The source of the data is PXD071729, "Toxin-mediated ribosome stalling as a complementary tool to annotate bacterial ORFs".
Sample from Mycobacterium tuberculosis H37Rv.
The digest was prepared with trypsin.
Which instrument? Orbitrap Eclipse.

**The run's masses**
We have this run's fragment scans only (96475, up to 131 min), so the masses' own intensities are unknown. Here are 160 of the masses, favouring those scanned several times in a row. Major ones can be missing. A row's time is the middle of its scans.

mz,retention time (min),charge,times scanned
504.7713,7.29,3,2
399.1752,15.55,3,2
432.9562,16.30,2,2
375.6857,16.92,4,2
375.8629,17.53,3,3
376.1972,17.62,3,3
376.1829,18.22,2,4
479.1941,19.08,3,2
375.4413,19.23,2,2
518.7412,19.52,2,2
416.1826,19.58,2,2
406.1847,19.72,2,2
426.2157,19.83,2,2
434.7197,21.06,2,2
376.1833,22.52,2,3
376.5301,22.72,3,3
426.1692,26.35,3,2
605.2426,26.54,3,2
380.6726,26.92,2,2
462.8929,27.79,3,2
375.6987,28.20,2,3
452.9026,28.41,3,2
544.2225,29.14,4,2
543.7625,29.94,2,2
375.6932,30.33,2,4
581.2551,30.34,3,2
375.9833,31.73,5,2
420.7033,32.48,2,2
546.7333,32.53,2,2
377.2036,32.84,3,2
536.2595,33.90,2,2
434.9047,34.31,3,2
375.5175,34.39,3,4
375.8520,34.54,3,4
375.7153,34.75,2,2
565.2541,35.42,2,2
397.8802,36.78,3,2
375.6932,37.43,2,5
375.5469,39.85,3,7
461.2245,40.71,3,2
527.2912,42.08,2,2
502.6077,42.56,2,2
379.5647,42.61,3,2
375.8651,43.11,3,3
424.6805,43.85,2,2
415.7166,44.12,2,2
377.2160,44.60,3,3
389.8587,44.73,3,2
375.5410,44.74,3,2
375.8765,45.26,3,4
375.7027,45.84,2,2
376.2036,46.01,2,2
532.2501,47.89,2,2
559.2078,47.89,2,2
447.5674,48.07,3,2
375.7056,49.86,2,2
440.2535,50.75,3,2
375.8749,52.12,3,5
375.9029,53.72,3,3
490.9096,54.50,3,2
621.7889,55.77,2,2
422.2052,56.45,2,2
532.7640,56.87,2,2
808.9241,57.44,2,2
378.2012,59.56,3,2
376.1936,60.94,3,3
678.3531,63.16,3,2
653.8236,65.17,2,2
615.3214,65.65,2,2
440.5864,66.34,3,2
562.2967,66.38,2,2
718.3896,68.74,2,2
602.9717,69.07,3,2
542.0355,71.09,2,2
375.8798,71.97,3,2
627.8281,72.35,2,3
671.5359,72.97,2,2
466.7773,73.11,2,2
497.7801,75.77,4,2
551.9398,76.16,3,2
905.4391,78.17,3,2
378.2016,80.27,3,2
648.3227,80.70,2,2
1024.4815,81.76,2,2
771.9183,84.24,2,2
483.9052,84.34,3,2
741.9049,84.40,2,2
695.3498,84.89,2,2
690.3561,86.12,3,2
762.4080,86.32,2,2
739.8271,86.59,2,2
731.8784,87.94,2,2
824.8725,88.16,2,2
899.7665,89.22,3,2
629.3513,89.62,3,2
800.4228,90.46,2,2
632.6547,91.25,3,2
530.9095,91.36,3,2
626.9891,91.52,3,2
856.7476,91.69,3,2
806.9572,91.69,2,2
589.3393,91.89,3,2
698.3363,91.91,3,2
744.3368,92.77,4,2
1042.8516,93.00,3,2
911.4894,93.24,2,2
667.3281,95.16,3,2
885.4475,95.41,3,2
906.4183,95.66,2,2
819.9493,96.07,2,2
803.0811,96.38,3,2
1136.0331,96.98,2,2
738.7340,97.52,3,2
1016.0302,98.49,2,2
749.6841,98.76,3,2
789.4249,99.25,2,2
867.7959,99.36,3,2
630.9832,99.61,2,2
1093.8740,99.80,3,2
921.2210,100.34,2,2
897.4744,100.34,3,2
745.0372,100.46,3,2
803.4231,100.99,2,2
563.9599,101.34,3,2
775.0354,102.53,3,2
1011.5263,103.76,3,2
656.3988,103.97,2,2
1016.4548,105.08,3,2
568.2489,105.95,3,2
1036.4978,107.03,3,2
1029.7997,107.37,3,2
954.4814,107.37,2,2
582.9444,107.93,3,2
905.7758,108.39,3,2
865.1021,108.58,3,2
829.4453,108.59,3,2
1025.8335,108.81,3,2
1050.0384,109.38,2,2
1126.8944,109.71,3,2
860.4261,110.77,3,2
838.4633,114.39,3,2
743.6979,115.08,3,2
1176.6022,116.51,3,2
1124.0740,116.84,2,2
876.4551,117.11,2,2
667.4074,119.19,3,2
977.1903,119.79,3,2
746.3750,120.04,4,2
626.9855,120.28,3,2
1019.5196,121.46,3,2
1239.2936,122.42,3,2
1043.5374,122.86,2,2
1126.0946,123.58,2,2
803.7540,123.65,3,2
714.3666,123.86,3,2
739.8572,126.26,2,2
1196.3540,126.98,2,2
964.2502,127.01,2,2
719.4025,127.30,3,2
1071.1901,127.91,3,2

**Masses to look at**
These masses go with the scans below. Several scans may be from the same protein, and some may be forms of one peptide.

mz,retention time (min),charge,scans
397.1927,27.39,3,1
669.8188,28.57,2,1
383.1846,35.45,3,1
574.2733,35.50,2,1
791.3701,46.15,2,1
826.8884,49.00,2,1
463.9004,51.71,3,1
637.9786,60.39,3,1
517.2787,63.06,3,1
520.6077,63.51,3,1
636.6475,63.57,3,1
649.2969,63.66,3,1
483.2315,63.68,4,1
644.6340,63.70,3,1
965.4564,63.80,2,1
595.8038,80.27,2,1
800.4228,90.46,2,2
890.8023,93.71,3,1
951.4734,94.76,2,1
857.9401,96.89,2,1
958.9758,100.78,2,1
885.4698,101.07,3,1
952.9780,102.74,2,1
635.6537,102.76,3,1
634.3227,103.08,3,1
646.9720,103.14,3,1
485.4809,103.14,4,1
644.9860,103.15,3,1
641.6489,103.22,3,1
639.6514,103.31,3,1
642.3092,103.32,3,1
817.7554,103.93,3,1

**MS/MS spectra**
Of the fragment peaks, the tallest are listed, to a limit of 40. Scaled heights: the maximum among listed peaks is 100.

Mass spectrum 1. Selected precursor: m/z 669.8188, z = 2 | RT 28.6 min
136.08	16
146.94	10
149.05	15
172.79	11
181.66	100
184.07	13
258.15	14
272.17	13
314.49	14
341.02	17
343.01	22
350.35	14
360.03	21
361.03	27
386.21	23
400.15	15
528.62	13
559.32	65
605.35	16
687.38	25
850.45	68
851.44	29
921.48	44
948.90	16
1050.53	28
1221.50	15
Rank 1: GSGSEAYQGVQQK
Reliability: 90%
From: 6 kDa early secretory antigenic target (esxA, P9WNK7)
Assignments:
136.08 immonium Y
184.07 b3-H2O+
258.15 y2-NH3+
386.21 y3-NH3+
400.15 b5-H2O+
559.32 y5+
687.38 y6+
850.45 y7+
921.48 y8+
1050.53 y9+

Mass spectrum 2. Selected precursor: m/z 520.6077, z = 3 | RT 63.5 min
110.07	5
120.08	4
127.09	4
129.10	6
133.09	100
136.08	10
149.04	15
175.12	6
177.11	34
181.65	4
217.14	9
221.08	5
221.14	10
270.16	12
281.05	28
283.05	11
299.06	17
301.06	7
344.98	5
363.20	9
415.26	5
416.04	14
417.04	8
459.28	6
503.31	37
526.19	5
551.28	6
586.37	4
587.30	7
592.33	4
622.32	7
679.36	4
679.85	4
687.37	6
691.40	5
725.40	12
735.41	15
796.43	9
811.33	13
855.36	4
Rank 1: YSHVMHLVSTVTGK isolated at M+1
Reliability: 60%
From: Anthranilate synthase component 1 (trpE, P9WFX3), if the peptide is right
Assignments:
110.07 immonium H
129.10 y1-H2O+
136.08 immonium Y
592.33 y6+
691.40 y7+

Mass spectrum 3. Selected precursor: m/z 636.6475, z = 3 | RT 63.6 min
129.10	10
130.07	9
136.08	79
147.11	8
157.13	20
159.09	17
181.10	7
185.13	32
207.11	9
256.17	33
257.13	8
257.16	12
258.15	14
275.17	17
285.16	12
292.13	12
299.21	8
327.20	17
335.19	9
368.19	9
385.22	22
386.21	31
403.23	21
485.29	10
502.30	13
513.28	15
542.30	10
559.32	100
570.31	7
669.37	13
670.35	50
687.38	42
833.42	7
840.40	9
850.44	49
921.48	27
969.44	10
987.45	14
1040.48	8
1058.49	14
Compared with scan 1, this peptide measures about 569.30 Da heavier. Shared peaks include that scan's y5+, y6+, y7+ and y8+.
Rank 1: LAAAWGGSGSEAYQGVQQK
Reliability: 99%
From: 6 kDa early secretory antigenic target (esxA, P9WNK7)
Assignments:
129.10 y1-H2O+
136.08 immonium Y
147.11 y1+
157.13 a2+
159.09 immonium W
185.13 b2+
256.17 b3+
257.13 internal QQ
257.16 y2-H2O+
258.15 y2-NH3+
275.17 y2+
285.16 internal QGV
292.13 internal YQ
299.21 a4+
327.20 b4+
385.22 y3-H2O+
386.21 y3-NH3+
403.23 y3+
485.29 a5+
502.30 y4+
513.28 b5+
542.30 y5-NH3+
559.32 y5+
570.31 b6+
670.35 y6-NH3+
687.38 y6+
833.42 y7-NH3+
840.40 b10-H2O+
850.44 y7+
921.48 y8+
969.44 b11-H2O+
987.45 b11+
1040.48 b12-H2O+
1058.49 b12+

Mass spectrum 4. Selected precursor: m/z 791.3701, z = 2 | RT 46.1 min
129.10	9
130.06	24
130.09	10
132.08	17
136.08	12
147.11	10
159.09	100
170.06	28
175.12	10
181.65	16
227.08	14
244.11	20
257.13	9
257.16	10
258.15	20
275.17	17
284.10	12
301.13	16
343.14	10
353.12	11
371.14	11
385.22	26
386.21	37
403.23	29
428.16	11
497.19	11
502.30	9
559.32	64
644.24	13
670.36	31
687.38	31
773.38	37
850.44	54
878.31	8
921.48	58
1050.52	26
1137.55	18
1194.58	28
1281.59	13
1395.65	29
Against scan 1, this peptide measures about 243.10 Da heavier. The peaks in common include scan 1's y5+, y6+, y7+, y8+ and y9+.
Rank 1: WGGSGSEAYQGVQQK
Reliability: 99%
From: 6 kDa early secretory antigenic target (esxA, P9WNK7)
Assignments:
129.10 y1-H2O+
130.09 y1-NH3+
136.08 immonium Y
147.11 y1+
159.09 immonium W
244.11 b2+
257.16 y2-H2O+
258.15 y2-NH3+
275.17 y2+
301.13 b3+
385.22 y3-H2O+
386.21 y3-NH3+
403.23 y3+
502.30 y4+
559.32 y5+
670.36 y6-NH3+
687.38 y6+
850.44 y7+
921.48 y8+
1050.52 y9+
1137.55 y10+
1194.58 y11+
1395.65 y14+

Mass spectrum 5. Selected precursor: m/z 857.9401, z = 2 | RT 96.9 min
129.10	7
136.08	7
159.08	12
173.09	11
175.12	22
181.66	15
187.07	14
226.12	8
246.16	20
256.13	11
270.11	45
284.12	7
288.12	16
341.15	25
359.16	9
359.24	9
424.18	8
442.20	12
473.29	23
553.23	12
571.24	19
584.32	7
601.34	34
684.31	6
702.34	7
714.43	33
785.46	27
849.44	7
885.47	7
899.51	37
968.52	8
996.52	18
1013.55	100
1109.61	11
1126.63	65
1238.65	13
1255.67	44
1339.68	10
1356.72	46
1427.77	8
Rank 1: DATATELNNALQNLAR
Reliability: 99%
From: 6 kDa early secretory antigenic target (esxA, P9WNK7)
Assignments:
159.08 a2+
173.09 internal AT
175.12 y1+
187.07 b2+
246.16 y2+
270.11 b3-H2O+
288.12 b3+
341.15 b4-H2O+
359.16 b4+
359.24 y3+
442.20 b5-H2O+
473.29 y4+
571.24 b6-H2O+
584.32 y5-NH3+
601.34 y5+
714.43 y6+
785.46 y7+
899.51 y8+
996.52 y9-NH3+
1013.55 y9+
1109.61 y10-NH3+
1126.63 y10+
1238.65 y11-NH3+
1255.67 y11+
1339.68 y12-NH3+
1356.72 y12+
1427.77 y13+

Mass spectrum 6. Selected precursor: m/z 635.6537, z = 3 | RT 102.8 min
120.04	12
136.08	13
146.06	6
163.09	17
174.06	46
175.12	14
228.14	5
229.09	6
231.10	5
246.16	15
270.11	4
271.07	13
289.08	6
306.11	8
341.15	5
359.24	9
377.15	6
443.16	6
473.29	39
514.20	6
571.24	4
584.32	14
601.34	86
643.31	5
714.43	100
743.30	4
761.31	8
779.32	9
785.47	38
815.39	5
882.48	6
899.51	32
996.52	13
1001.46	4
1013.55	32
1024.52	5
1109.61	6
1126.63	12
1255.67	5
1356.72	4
Against scan 5, this peptide measures about 190.07 Da heavier. Recurring here: that scan's y5+, y6+, y7+, y8+, y9+, y10+, y11+ and y12+. Moved by the same mass: scan 5's b2+ to 377.15 (b3+ here).
Rank 1: W(kyn)DATATELNNALQNLAR
Reliability: 90%
From: 6 kDa early secretory antigenic target (esxA, P9WNK7)
Assignments:
163.09 a1+
175.12 y1+
228.14 internal LN
229.09 internal NN
231.10 internal TE
246.16 y2+
306.11 b2+
359.24 y3+
377.15 b3+
473.29 y4+
584.32 y5-NH3+
601.34 y5+
714.43 y6+
761.31 b7-H2O+
779.32 b7+
785.47 y7+
882.48 y8-NH3+
899.51 y8+
996.52 y9-NH3+
1013.55 y9+
1109.61 y10-NH3+
1126.63 y10+
1255.67 y11+
1356.72 y12+

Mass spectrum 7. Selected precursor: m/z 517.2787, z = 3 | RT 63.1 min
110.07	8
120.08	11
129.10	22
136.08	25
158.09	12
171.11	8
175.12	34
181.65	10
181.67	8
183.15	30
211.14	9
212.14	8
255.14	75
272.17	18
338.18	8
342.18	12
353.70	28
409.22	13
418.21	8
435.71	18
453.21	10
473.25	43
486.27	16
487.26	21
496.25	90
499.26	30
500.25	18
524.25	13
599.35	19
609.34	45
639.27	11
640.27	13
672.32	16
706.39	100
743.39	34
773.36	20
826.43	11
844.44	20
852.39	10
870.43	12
Rank 1: KVLADSETPLSAYR
Reliability: 99%
From: Anthranilate synthase component 1 (trpE, P9WFX3)
Assignments:
136.08 immonium Y
158.09 y1-NH3+
175.12 y1+
211.14 b2-NH3+
338.18 y2+
353.70 y6++
409.22 y3+
496.25 y4+
609.34 y5+
706.39 y6+
743.39 b7+
826.43 b8-H2O+
844.44 b8+

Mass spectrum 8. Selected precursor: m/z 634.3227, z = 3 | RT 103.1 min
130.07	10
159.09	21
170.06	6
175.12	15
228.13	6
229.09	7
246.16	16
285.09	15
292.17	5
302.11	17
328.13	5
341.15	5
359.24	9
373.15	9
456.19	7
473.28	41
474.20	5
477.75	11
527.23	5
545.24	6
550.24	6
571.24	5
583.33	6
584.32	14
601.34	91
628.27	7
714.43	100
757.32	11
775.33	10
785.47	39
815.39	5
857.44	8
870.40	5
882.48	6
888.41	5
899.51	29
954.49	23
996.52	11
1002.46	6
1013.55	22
Compared with scan 6, the neutral mass is about 3.99 Da lighter. Shared peaks include that scan's y2+, y3+, y4+, y5+, y6+, y7+, y8+ and y9+. Shifted by that mass: that scan's b2+ to 302.11, b3+ to 373.15, b7+ to 775.33.
Rank 1: WDATATELNNALQNLAR
Reliability: 99%
From: 6 kDa early secretory antigenic target (esxA, P9WNK7)
Assignments:
159.09 immonium W
175.12 y1+
228.13 internal LN
229.09 internal NN
246.16 y2+
302.11 b2+
359.24 y3+
373.15 b3+
456.19 b4-H2O+
473.28 y4+
474.20 b4+
527.23 b5-H2O+
545.24 b5+
584.32 y5-NH3+
601.34 y5+
628.27 b6-H2O+
714.43 y6+
757.32 b7-H2O+
775.33 b7+
785.47 y7+
870.40 b8-H2O+
882.48 y8-NH3+
888.41 b8+
899.51 y8+
996.52 y9-NH3+
1002.46 b9+
1013.55 y9+

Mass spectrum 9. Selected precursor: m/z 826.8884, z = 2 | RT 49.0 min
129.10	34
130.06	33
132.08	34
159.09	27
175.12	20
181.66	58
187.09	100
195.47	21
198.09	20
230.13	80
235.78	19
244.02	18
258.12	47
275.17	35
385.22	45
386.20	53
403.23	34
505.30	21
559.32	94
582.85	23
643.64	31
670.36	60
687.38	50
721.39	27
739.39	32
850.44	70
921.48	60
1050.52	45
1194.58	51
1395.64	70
Relative to scan 4, the neutral mass is about 71.04 Da heavier. Shared peaks include that scan's y3+, y5+, y6+, y7+, y8+, y9+, y11+ and y14+.
Rank 1: AWGGSGSEAYQGVQQK
Reliability: 99%
From: 6 kDa early secretory antigenic target (esxA, P9WNK7)
Assignments:
129.10 y1-H2O+
159.09 immonium W
230.13 a2+
258.12 b2+
275.17 y2+
386.20 y3-NH3+
403.23 y3+
559.32 y5+
670.36 y6-NH3+
687.38 y6+
850.44 y7+
921.48 y8+
1050.52 y9+
1194.58 y11+
1395.64 y14+

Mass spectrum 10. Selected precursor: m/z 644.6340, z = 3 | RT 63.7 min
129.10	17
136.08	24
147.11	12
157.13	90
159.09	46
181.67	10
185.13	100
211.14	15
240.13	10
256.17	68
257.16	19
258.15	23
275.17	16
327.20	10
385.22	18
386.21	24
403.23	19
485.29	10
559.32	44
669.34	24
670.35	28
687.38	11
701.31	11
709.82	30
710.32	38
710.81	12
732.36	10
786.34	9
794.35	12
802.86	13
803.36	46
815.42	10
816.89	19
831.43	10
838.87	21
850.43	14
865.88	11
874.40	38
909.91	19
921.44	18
Compared with scan 3, this peptide measures about 23.96 Da heavier. Recurring here: that scan's b2+, b3+, b4+, y1+, y2+, y3+, y5+ and y6+.
Rank 1: LAAAWGGSGSEAYQGVQQK + an aluminium ion in place of three protons (+23.958 Da) (site open)
Reliability: 90%
From: 6 kDa early secretory antigenic target (esxA, P9WNK7)
Assignments:
129.10 y1-H2O+
136.08 immonium Y
147.11 y1+
157.13 a2+
159.09 immonium W
185.13 b2+
256.17 b3+
258.15 y2-NH3+
275.17 y2+
327.20 b4+
385.22 y3-H2O+
386.21 y3-NH3+
403.23 y3+
559.32 y5+
670.35 y6-NH3+
687.38 y6+
701.31 y14-H2O++
794.35 y15-H2O++
803.36 y15++
838.87 y16++
865.88 y17-NH3++
874.40 y17++
909.91 y18++

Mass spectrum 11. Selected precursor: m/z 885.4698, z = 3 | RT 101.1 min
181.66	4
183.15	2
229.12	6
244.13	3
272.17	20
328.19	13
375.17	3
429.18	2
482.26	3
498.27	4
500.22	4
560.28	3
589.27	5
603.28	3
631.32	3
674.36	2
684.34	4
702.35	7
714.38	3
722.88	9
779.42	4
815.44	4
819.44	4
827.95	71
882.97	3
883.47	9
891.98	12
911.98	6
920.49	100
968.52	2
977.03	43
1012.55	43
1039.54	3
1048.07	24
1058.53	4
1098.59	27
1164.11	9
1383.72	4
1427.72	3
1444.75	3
Rank 1: LDVMTAALGQPLPSTVATFSRPEPR
Reliability: 99%
From: Anthranilate synthase component 1 (trpE, P9WFX3)
Assignments:
229.12 b2+
244.13 internal TAA
272.17 y2+
328.19 b3+
375.17 internal MTAA
498.27 y4+
560.28 b5+
631.32 b6+
674.36 y12++
684.34 b7-H2O+
702.35 b7+
714.38 y13-NH3++
722.88 y13++
779.42 y14++
815.44 b8+
819.44 y15-NH3++
827.95 y15++
882.97 y16-H2O++
883.47 y16-NH3++
891.98 y16++
911.98 y17-NH3++
920.49 y17++
968.52 y18-NH3++
977.03 y18++
1012.55 y19++
1048.07 y20++
1098.59 y21++
1164.11 y22++
1427.72 y13-NH3+
1444.75 y13+

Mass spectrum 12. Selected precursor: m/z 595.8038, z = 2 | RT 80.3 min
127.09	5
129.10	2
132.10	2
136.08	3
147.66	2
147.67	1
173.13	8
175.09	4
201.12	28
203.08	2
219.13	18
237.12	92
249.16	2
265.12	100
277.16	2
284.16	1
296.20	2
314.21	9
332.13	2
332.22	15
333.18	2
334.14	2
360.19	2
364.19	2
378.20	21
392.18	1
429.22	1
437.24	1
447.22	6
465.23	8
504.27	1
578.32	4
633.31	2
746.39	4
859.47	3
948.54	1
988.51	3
Rank 1: AMELIEEVEK
Reliability: 90%
From: Anthranilate synthase component 1 (trpE, P9WFX3)
Assignments:
129.10 y1-H2O+
175.09 a2+
203.08 b2+
332.13 b3+
504.27 y4+
633.31 y5+
746.39 y6+
859.47 y7+
988.51 y8+

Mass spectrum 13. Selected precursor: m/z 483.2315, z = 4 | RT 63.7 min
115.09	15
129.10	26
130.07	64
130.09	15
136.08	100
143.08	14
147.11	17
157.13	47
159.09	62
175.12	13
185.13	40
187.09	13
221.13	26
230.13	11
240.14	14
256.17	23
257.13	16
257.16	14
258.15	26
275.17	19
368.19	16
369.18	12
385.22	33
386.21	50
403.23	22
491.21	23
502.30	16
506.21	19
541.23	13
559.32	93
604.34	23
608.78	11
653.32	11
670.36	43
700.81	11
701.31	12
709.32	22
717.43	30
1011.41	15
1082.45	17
Compared with scan 3, this peptide measures about 21.98 Da heavier. Recurring here: scan 3's b2+, b3+, y1+, y2+, y3+, y4+ and y5+.
Rank 1: LAAAWGGSGSEAYQGVQQK with a sodium ion in place of a proton (+21.982 Da); the site is not settled
Reliability: 90%
From: 6 kDa early secretory antigenic target (esxA, P9WNK7)
Assignments:
115.09 internal AA-CO
129.10 y1-H2O+
130.09 y1-NH3+
136.08 immonium Y
143.08 internal AA
147.11 y1+
157.13 a2+
159.09 immonium W
185.13 b2+
256.17 b3+
257.13 internal QQ
257.16 y2-H2O+
258.15 y2-NH3+
275.17 y2+
385.22 y3-H2O+
386.21 y3-NH3+
403.23 y3+
502.30 y4+
559.32 y5+
608.78 y11++
670.36 y6-NH3+
700.81 y14-NH3++
701.31 y14-NH3++ isotope
709.32 y14++

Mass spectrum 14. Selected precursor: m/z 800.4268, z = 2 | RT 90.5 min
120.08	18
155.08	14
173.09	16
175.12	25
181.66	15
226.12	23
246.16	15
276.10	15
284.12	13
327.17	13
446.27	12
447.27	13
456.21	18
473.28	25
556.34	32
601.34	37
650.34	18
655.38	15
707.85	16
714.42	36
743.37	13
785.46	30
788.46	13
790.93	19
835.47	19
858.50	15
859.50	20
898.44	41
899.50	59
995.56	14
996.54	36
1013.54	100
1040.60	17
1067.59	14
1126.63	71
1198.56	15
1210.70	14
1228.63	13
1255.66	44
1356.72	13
Compared with scan 5, the neutral mass is about 115.03 Da lighter. Recurring here: that scan's y5+, y6+, y7+, y8+, y9+, y10+, y11+ and y12+. Moved by the same mass: that scan's b3+ to 173.09 (b2+ here).
Rank 1: ATATELNNALQNLAR
Reliability: 99%
From: 6 kDa early secretory antigenic target (esxA, P9WNK7)
Assignments:
155.08 b2-H2O+
173.09 b2+
175.12 y1+
226.12 b3-H2O+
246.16 y2+
327.17 b4-H2O+
456.21 b5-H2O+
473.28 y4+
601.34 y5+
714.42 y6+
785.46 y7+
899.50 y8+
1013.54 y9+
1126.63 y10+
1255.66 y11+
1356.72 y12+

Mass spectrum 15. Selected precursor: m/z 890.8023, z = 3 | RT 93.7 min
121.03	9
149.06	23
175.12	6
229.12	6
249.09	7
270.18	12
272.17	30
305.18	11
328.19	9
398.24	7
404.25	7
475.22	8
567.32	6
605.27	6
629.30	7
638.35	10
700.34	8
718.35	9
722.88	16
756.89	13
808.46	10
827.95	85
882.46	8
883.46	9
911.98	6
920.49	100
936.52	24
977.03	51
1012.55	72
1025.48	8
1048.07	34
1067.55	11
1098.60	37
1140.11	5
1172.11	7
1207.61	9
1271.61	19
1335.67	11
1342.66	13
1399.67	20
Relative to scan 11, the neutral mass is about 16.00 Da heavier. The peaks in common include that scan's y2+, y13++, y15++, y17++, y18++, y19++, y20++ and y21++. Shifted by that mass, divided by the ion's charge: that scan's b7+ to 718.35, y22++ to 1172.11.
Rank 1: LDVM(ox)TAALGQPLPSTVATFSRPEPR
Reliability: 90%
From: Anthranilate synthase component 1 (trpE, P9WFX3)
Assignments:
175.12 y1+
229.12 b2+
249.09 internal M(ox)T
272.17 y2+
328.19 b3+
475.22 b4+
629.30 b6-H2O+
718.35 b7+
722.88 y13++
827.95 y15++
883.46 y16-NH3++
911.98 y17-NH3++
920.49 y17++
977.03 y18++
1012.55 y19++
1048.07 y20++
1098.60 y21++
1140.11 y22-CH4SO++
1172.11 y22++
Apparently also in the isolation window: IGVLGAGM(ox)MGAGIAYVSAK (2+), giving b3+ 270.18, y3+ 305.18, y4+ 404.25, y5+ 567.32, y6+ 638.35, y8+ 808.46, y10+ 936.52, y11+ 1067.55, y13+ 1271.61, y14+ 1342.66, y15+ 1399.67

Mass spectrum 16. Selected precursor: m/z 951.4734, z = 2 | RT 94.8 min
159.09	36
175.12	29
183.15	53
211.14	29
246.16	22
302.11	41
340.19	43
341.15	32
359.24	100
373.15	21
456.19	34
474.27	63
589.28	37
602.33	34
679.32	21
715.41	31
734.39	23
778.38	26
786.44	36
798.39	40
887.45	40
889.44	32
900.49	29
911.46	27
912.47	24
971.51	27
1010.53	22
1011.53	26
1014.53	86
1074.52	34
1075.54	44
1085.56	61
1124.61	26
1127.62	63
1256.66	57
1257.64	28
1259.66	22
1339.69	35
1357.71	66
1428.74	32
Relative to scan 8, this peptide measures about 0.99 Da heavier. Recurring here: scan 8's b2+, b3+, y1+, y2+ and y3+. Shifted by that mass: that scan's y4+ to 474.27, y5+ to 602.33, y6+ to 715.41, y7+ to 786.44, y8+ to 900.49.
Rank 1: WDATATELNNALQN(deam)LAR
Reliability: 99%
From: 6 kDa early secretory antigenic target (esxA, P9WNK7)
Assignments:
159.09 immonium W
175.12 y1+
246.16 y2+
302.11 b2+
359.24 y3+
373.15 b3+
456.19 b4-H2O+
474.27 y4+
602.33 y5+
715.41 y6+
786.44 y7+
900.49 y8+
1014.53 y9+
1127.62 y10+
1256.66 y11+
1339.69 y12-H2O+
1357.71 y12+
1428.74 y13+

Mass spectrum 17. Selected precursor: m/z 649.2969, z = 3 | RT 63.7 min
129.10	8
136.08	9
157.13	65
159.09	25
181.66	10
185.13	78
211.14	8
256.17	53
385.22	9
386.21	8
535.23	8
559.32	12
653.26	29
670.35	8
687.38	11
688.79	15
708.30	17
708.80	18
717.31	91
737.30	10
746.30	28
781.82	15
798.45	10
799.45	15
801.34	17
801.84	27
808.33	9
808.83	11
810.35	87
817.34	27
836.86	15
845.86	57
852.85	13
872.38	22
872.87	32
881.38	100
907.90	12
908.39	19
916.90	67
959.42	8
Rank 1: LAAAWGGSGSEAYQGVQQK plus a calcium ion in place of two protons (+37.947 Da), site not determined
Reliability: 40%
From: 6 kDa early secretory antigenic target (esxA, P9WNK7), if the peptide is right
Assignments:
129.10 y1-H2O+
136.08 immonium Y
157.13 a2+
159.09 immonium W
185.13 b2+
256.17 b3+
385.22 y3-H2O+
386.21 y3-NH3+
559.32 y5+
670.35 y6-NH3+
687.38 y6+
688.79 y13++
708.30 y14-H2O++
708.80 y14-NH3++
717.31 y14++
801.34 y15-H2O++
801.84 y15-NH3++
810.35 y15++
836.86 y16-H2O++
845.86 y16++
872.38 y17-H2O++
872.87 y17-NH3++
881.38 y17++
907.90 y18-H2O++
908.39 y18-NH3++
916.90 y18++

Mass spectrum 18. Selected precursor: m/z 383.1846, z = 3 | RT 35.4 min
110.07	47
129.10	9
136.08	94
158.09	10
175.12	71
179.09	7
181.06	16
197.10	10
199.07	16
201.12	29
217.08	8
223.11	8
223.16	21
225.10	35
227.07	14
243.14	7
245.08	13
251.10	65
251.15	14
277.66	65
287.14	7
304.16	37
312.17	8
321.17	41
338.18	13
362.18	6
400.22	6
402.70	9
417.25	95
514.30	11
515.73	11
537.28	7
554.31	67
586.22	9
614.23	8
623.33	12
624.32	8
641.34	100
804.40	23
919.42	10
Rank 1: VEDYSHIER
Reliability: 99%
From: Anthranilate synthase component 1 (trpE, P9WFX3)
Assignments:
110.07 immonium H
136.08 immonium Y
158.09 y1-NH3+
175.12 y1+
197.10 internal SH-CO
201.12 a2+
217.08 internal ED-CO
223.11 internal YS-CO
223.16 internal HI-CO
225.10 internal SH
227.07 internal ED-H2O
243.14 internal IE
245.08 internal ED
251.10 internal YS
251.15 internal HI
277.66 y4++
287.14 y2-NH3+
304.16 y2+
312.17 y5-H2O++
321.17 y5++
338.18 internal SHI
400.22 y3-NH3+
402.70 y6++
417.25 y3+
515.73 y8-H2O++
537.28 y4-NH3+
554.31 y4+
623.33 y5-H2O+
624.32 y5-NH3+
641.34 y5+
804.40 y6+
919.42 y7+

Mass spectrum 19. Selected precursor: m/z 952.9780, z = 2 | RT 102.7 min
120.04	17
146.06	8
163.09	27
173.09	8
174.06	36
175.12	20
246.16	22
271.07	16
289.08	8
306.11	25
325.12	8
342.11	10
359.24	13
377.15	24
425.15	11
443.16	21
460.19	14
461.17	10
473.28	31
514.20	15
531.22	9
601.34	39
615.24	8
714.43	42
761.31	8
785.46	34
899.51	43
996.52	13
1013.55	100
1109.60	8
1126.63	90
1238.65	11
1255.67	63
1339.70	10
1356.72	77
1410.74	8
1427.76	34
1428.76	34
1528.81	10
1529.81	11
Same neutral mass as scan 6, at another charge and at about the same time. Shared peaks include scan 6's y5+, y6+, y7+, y8+, y9+, y10+, y11+ and y12+.
Rank 1: W(kyn)DATATELNNALQNLAR
Reliability: 90%
From: 6 kDa early secretory antigenic target (esxA, P9WNK7)
Assignments:
163.09 a1+
173.09 internal AT
175.12 y1+
246.16 y2+
306.11 b2+
359.24 y3+
377.15 b3+
460.19 b4-H2O+
473.28 y4+
531.22 b5-H2O+
601.34 y5+
714.43 y6+
761.31 b7-H2O+
785.46 y7+
899.51 y8+
996.52 y9-NH3+
1013.55 y9+
1109.60 y10-NH3+
1126.63 y10+
1238.65 y11-NH3+
1255.67 y11+
1339.70 y12-NH3+
1356.72 y12+
1410.74 y13-NH3+
1427.76 y13+
1428.76 y13+ isotope
1528.81 y14+
1529.81 y14+ isotope

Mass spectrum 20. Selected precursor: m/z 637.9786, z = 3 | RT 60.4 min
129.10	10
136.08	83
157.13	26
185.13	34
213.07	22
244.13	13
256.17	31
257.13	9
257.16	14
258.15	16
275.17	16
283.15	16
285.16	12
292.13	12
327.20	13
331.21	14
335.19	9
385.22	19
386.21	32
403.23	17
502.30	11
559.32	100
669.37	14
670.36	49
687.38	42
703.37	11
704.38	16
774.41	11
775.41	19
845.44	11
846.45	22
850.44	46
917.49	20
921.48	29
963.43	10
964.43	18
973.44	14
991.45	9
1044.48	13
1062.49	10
Compared with scan 3, the neutral mass is about 3.99 Da heavier. The peaks in common include scan 3's b4+, y2+, y3+, y4+, y5+, y6+, y7+ and y8+. Moved by the same mass: that scan's b11+ to 991.45, b12+ to 1062.49.
Rank 1: LAAAW(kyn)GGSGSEAYQGVQQK
Reliability: 80%
From: 6 kDa early secretory antigenic target (esxA, P9WNK7), if the peptide is right
Assignments:
129.10 y1-H2O+
136.08 immonium Y
157.13 a2+
185.13 b2+
256.17 b3+
257.13 internal QQ
257.16 y2-H2O+
258.15 y2-NH3+
275.17 y2+
285.16 internal QGV
292.13 internal YQ
327.20 b4+
385.22 y3-H2O+
386.21 y3-NH3+
403.23 y3+
502.30 y4+
559.32 y5+
670.36 y6-NH3+
687.38 y6+
850.44 y7+
921.48 y8+
973.44 b11-H2O+
991.45 b11+
1044.48 b12-H2O+
1062.49 b12+

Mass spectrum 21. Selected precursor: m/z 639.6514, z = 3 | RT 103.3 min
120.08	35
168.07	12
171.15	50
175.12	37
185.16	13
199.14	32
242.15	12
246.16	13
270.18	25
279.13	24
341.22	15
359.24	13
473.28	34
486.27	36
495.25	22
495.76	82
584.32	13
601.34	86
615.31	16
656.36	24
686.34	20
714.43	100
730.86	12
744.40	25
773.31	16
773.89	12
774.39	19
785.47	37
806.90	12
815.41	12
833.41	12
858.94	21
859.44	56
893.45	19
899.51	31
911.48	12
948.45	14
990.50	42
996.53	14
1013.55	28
Compared with scan 8, the neutral mass is about 15.99 Da heavier. The peaks in common include scan 8's y2+, y3+, y4+, y5+, y6+, y7+, y8+ and y9+.
Rank 1: W(ox)DATATELNNALQNLAR
Reliability: 65%
From: 6 kDa early secretory antigenic target (esxA, P9WNK7), if the peptide is right
Assignments:
175.12 y1+
246.16 y2+
359.24 y3+
473.28 y4+
584.32 y5-NH3+
601.34 y5+
714.43 y6+
773.31 b7-H2O+
785.47 y7+
899.51 y8+
996.53 y9-NH3+
1013.55 y9+

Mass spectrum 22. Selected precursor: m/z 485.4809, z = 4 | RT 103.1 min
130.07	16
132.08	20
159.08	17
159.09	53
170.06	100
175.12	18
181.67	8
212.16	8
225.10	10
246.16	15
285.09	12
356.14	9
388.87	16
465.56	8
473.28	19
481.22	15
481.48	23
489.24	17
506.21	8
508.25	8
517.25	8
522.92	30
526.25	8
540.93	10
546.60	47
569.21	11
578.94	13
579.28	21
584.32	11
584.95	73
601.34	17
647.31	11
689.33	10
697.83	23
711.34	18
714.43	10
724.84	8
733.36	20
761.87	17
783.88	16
Compared with scan 8, the neutral mass is about 37.95 Da heavier. Shared peaks include scan 8's y1+, y2+, y4+, y5+ and y6+.
Rank 1: WDATATELNNALQNLAR with a calcium ion in place of two protons (+37.947 Da); the site is not settled
Reliability: 90%
From: 6 kDa early secretory antigenic target (esxA, P9WNK7)
Assignments:
159.09 immonium W
175.12 y1+
246.16 y2+
473.28 y4+
481.22 precursor-NH3++++
481.48 precursor-NH3++++ isotope
584.32 y5-NH3+
601.34 y5+
647.31 y11++
689.33 y12-NH3++
697.83 y12++
714.43 y6+
724.84 y13-NH3++
733.36 y13++
783.88 y14++

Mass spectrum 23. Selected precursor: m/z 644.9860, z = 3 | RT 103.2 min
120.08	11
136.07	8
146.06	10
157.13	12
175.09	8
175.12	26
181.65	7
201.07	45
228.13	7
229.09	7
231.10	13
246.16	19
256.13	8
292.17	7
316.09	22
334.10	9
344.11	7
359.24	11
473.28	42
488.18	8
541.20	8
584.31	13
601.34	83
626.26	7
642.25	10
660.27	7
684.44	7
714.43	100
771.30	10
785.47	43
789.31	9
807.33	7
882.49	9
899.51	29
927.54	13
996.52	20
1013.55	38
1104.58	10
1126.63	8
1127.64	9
Compared with scan 8, the neutral mass is about 31.99 Da heavier. The peaks in common include that scan's y2+, y3+, y4+, y5+, y6+, y7+, y8+ and y9+. Moved by the same mass: that scan's b2+ to 334.10, b7+ to 807.33.
Rank 1: W(diox)DATATELNNALQNLAR
Reliability: 85%
From: 6 kDa early secretory antigenic target (esxA, P9WNK7)
Assignments:
175.12 y1+
228.13 internal LN
229.09 internal NN
231.10 internal TE
246.16 y2+
316.09 b2-H2O+
334.10 b2+
359.24 y3+
473.28 y4+
488.18 b4-H2O+
584.31 y5-NH3+
601.34 y5+
660.27 b6-H2O+
714.43 y6+
785.47 y7+
789.31 b7-H2O+
807.33 b7+
899.51 y8+
996.52 y9-NH3+
1013.55 y9+
1126.63 y10+
1127.64 y10+ isotope

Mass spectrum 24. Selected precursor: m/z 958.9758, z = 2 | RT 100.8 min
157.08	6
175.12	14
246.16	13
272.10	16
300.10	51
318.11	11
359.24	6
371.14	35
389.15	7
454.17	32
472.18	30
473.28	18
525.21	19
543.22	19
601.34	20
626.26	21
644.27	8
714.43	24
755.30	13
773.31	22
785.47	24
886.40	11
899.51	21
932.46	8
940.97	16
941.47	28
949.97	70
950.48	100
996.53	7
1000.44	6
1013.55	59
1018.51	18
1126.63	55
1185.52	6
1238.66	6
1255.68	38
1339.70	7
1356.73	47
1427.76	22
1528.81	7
Relative to scan 8, the neutral mass is about 15.99 Da heavier. The peaks in common include scan 8's y2+, y3+, y4+, y5+, y6+, y7+, y8+ and y9+. Moved by the same mass: that scan's b2+ to 318.11, b3+ to 389.15.
Rank 1: W(ox)DATATELNNALQNLAR
Reliability: 70%
From: 6 kDa early secretory antigenic target (esxA, P9WNK7), if the peptide is right
Assignments:
175.12 y1+
246.16 y2+
300.10 b2-H2O+
318.11 b2+
359.24 y3+
371.14 b3-H2O+
389.15 b3+
472.18 b4-H2O+
473.28 y4+
543.22 b5-H2O+
601.34 y5+
644.27 b6-H2O+
714.43 y6+
773.31 b7-H2O+
785.47 y7+
886.40 b8-H2O+
899.51 y8+
949.97 precursor-H2O++
950.48 precursor-H2O++ isotope
996.53 y9-NH3+
1000.44 b9-H2O+
1013.55 y9+
1126.63 y10+
1185.52 b11-H2O+
1238.66 y11-NH3+
1255.68 y11+
1339.70 y12-NH3+
1356.73 y12+
1427.76 y13+
1528.81 y14+

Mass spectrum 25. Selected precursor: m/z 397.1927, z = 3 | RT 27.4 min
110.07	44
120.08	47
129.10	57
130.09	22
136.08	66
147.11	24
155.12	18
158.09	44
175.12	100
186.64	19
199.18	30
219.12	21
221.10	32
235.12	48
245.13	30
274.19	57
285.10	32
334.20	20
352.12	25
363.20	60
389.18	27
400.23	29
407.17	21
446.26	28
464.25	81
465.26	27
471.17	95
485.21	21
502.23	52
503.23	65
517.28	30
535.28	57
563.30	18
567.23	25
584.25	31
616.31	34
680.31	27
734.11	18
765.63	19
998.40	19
Rank 1: M(ox)HADLAATTSR
Reliability: 99%
From: Anthranilate synthase component 1 (trpE, P9WFX3)
Assignments:
110.07 immonium H
158.09 y1-NH3+
175.12 y1+
221.10 b2-CH4SO+
245.13 y2-NH3+
285.10 b2+
363.20 y3+
407.17 b4-CH4SO+
464.25 y4+
471.17 b4+
517.28 y5-H2O+
535.28 y5+
584.25 b5+

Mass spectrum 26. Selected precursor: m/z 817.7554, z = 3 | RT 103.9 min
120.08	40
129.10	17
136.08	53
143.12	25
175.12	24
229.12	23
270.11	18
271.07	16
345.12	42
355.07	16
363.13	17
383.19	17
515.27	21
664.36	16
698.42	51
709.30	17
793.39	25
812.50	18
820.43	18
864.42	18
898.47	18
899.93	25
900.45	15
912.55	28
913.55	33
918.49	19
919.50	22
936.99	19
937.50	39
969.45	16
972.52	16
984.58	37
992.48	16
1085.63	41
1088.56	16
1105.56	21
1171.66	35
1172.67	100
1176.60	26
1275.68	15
Rank 1: unassigned

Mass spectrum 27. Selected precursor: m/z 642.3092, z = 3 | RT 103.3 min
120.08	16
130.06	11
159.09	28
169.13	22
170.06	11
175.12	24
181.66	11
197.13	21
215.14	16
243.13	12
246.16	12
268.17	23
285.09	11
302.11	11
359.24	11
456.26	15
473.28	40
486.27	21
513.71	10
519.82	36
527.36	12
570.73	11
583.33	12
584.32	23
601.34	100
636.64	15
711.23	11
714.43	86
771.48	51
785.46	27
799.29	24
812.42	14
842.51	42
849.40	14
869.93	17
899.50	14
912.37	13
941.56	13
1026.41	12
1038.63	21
Compared with scan 8, this peptide measures about 23.96 Da heavier. The peaks in common include that scan's y1+, y2+, y3+, y4+, y5+, y6+, y7+ and y8+. Shifted by that mass: scan 8's b7+ to 799.29, b8+ to 912.37, b9+ to 1026.41.
Rank 1: WDATATELNNALQNLAR and an aluminium ion in place of three protons (+23.958 Da), position not fixed by the fragments
Reliability: 90%
From: 6 kDa early secretory antigenic target (esxA, P9WNK7)
Assignments:
159.09 immonium W
175.12 y1+
246.16 y2+
302.11 b2+
359.24 y3+
456.26 y4-NH3+
473.28 y4+
584.32 y5-NH3+
601.34 y5+
636.64 precursor-NH3+++
714.43 y6+
785.46 y7+
799.29 b7+
812.42 y15++
899.50 y8+
912.37 b8+
1026.41 b9+

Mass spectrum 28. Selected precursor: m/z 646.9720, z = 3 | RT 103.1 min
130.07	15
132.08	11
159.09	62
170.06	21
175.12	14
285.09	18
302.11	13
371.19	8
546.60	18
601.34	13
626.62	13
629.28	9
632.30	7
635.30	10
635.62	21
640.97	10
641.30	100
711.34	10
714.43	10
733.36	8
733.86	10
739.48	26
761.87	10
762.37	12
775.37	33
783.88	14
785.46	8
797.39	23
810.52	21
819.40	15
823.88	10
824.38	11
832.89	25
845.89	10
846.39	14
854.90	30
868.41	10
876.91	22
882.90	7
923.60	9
Same neutral mass as scan 22, at another charge and at about the same time. Shared peaks include that scan's y1+, y5+, y6+, y13++ and y14++.
Rank 1: WDATATELNNALQNLAR with a calcium ion in place of two protons (+37.947 Da); the site is not settled
Reliability: 90%
From: 6 kDa early secretory antigenic target (esxA, P9WNK7)
Assignments:
159.09 immonium W
175.12 y1+
302.11 b2+
546.60 y15+++
601.34 y5+
640.97 precursor-H2O+++
641.30 precursor-NH3+++
714.43 y6+
733.36 y13++
733.86 y13++ isotope
775.37 y14-NH3++
783.88 y14++
785.46 y7+
819.40 y15++
868.41 y16-NH3++
876.91 y16++

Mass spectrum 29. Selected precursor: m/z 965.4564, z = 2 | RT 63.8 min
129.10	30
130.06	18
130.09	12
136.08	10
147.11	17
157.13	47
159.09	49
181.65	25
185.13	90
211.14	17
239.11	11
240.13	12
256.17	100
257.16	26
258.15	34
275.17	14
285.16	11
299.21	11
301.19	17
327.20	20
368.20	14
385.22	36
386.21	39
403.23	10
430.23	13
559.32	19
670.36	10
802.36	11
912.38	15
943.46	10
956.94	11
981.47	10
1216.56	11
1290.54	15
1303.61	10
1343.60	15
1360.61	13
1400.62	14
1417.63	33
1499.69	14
The same neutral mass as scan 13, at another charge and at about the same time. Shared peaks include scan 13's b2+, b3+, y1+, y2+, y3+ and y5+.
Rank 1: LAAAWGGSGSEAYQGVQQK and a sodium ion in place of a proton (+21.982 Da), position not fixed by the fragments
Reliability: 90%
From: 6 kDa early secretory antigenic target (esxA, P9WNK7)
Assignments:
129.10 y1-H2O+
130.09 y1-NH3+
136.08 immonium Y
147.11 y1+
157.13 a2+
159.09 immonium W
185.13 b2+
256.17 b3+
258.15 y2-NH3+
275.17 y2+
285.16 internal QGV
299.21 a4+
327.20 b4+
385.22 y3-H2O+
386.21 y3-NH3+
403.23 y3+
559.32 y5+
670.36 y6-NH3+
802.36 y15++
956.94 precursor-NH3++
1216.56 y11+
1343.60 y13-NH3+
1360.61 y13+
1400.62 y14-NH3+
1417.63 y14+

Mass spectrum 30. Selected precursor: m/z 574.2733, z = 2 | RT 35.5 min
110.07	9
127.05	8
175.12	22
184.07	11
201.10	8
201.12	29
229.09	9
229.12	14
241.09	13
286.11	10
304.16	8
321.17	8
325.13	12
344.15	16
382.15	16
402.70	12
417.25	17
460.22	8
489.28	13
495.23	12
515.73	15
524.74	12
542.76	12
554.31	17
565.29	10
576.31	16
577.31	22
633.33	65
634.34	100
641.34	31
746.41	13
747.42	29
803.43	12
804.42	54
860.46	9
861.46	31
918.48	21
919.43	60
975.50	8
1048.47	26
Same neutral mass as scan 18, in a different charge state and at about the same time. Shared peaks include that scan's y1+, y2+, y3+, y4+, y5+, y5++, y6++ and y7+.
Rank 1: VEDYSHIER
Reliability: 99%
From: Anthranilate synthase component 1 (trpE, P9WFX3)
Assignments:
110.07 immonium H
175.12 y1+
201.12 a2+
229.12 b2+
304.16 y2+
321.17 y5++
344.15 b3+
402.70 y6++
417.25 y3+
460.22 y7++
515.73 y8-H2O++
524.74 y8++
554.31 y4+
641.34 y5+
919.43 y7+
1048.47 y8+

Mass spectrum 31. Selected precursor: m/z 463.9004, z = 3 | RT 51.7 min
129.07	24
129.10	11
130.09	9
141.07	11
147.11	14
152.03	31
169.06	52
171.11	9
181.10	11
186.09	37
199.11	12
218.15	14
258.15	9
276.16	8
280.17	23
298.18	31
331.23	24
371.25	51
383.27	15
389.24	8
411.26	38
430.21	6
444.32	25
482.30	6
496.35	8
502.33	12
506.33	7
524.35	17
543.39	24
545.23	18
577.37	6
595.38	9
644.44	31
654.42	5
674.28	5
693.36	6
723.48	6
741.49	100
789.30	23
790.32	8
Rank 1: GRTDDEDVLLEK
Reliability: 90%
From: Anthranilate synthase component 1 (trpE, P9WFX3)
Assignments:
129.10 y1-H2O+
130.09 y1-NH3+
147.11 y1+
258.15 y2-H2O+
276.16 y2+
389.24 y3+
430.21 b4+
502.33 y4+
545.23 b5+
674.28 b6+
789.30 b7+
Apparently also in the isolation window: GQPTVILAK (2+), giving b2+ 186.09, y2+ 218.15, y3+ 331.23, y4+ 444.32, y5+ 543.39, y6+ 644.44, y7+ 741.49

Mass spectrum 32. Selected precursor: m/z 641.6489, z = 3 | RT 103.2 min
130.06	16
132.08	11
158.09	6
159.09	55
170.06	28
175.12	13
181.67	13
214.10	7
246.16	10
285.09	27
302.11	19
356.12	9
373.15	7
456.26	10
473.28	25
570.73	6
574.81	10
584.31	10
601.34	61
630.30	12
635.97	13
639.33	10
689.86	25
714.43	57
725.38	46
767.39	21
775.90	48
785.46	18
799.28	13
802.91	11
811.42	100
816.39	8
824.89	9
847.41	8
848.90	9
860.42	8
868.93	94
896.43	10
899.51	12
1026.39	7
Against scan 8, the neutral mass is about 21.98 Da heavier. Recurring here: that scan's b3+, y1+, y2+, y4+, y5+, y6+, y7+ and y8+.
Rank 1: WDATATELNNALQNLAR with a sodium ion in place of a proton (+21.982 Da); the site is not settled
Reliability: 90%
From: 6 kDa early secretory antigenic target (esxA, P9WNK7)
Assignments:
158.09 y1-NH3+
159.09 immonium W
175.12 y1+
246.16 y2+
302.11 b2+
373.15 b3+
456.26 y4-NH3+
473.28 y4+
584.31 y5-NH3+
601.34 y5+
635.97 precursor-NH3+++
639.33 y11++
689.86 y12++
714.43 y6+
725.38 y13++
767.39 y14-NH3++
775.90 y14++
785.46 y7+
802.91 y15-NH3++
811.42 y15++
860.42 y16-NH3++
868.93 y16++
899.51 y8+

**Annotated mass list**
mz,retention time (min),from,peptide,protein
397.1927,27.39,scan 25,M(ox)HADLAATTSR,trpE
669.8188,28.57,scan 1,GSGSEAYQGVQQK,esxA
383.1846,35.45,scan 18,VEDYSHIER,trpE
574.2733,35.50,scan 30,VEDYSHIER,trpE
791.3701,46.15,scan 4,WGGSGSEAYQGVQQK,esxA
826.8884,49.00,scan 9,AWGGSGSEAYQGVQQK,esxA
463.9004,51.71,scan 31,GRTDDEDVLLEK,trpE
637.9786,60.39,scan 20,LAAAW(kyn)GGSGSEAYQGVQQK (uncertain),"esxA, if the peptide is right"
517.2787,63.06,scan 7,KVLADSETPLSAYR,trpE
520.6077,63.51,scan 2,YSHVMHLVSTVTGK isolated at M+1 (uncertain),"trpE, if the peptide is right"
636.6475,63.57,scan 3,LAAAWGGSGSEAYQGVQQK,esxA
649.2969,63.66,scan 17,"LAAAWGGSGSEAYQGVQQK plus a calcium ion in place of two protons (+37.947 Da), site not determined (only a guess)","esxA, if the peptide is right"
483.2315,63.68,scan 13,"LAAAWGGSGSEAYQGVQQK, carrying a sodium ion in place of a proton (+21.982 Da) at an undetermined site",esxA
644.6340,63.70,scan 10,LAAAWGGSGSEAYQGVQQK + an aluminium ion in place of three protons (+23.958 Da) (site open),esxA
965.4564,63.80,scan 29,"LAAAWGGSGSEAYQGVQQK, carrying a sodium ion in place of a proton (+21.982 Da) at an undetermined site",esxA
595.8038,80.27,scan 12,AMELIEEVEK,trpE
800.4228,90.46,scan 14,ATATELNNALQNLAR,esxA
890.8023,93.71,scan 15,LDVM(ox)TAALGQPLPSTVATFSRPEPR,trpE
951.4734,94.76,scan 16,WDATATELNNALQN(deam)LAR,esxA
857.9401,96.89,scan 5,DATATELNNALQNLAR,esxA
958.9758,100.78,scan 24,W(ox)DATATELNNALQNLAR (uncertain),"esxA, if the peptide is right"
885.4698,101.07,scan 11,LDVMTAALGQPLPSTVATFSRPEPR,trpE
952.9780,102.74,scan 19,W(kyn)DATATELNNALQNLAR,esxA
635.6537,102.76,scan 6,W(kyn)DATATELNNALQNLAR,esxA
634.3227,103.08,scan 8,WDATATELNNALQNLAR,esxA
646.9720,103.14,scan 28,"WDATATELNNALQNLAR and a calcium ion in place of two protons (+37.947 Da), position not fixed by the fragments",esxA
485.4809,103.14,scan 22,"WDATATELNNALQNLAR plus a calcium ion in place of two protons (+37.947 Da), site not determined",esxA
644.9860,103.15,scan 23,W(diox)DATATELNNALQNLAR,esxA
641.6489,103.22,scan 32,WDATATELNNALQNLAR with a sodium ion in place of a proton (+21.982 Da); the site is not settled,esxA
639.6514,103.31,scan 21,W(ox)DATATELNNALQNLAR (uncertain),"esxA, if the peptide is right"
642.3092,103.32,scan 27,"WDATATELNNALQNLAR and an aluminium ion in place of three protons (+23.958 Da), position not fixed by the fragments",esxA
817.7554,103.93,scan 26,unlabelled,-

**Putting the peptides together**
- Scans 1, 3, 4, 5, 6, 8, 9, 10, 13, 14, 16, 19, 22, 23, 27, 28, 29 and 32: 7 peptides of 6 kDa early secretory antigenic target (esxA, P9WNK7). These scans cover residues 39-74 of its 95 residues. Scans 17, 20, 21 and 24 may belong here too.
- Scans 7, 11, 12, 15, 18, 25, 30 and 31: 6 peptides of Anthranilate synthase component 1 (trpE, P9WFX3). These scans cover residues 1-11, 29-42, 202-226, 329-340, 374-382 and 424-433 of its 516 residues. Scan 2 may belong here too.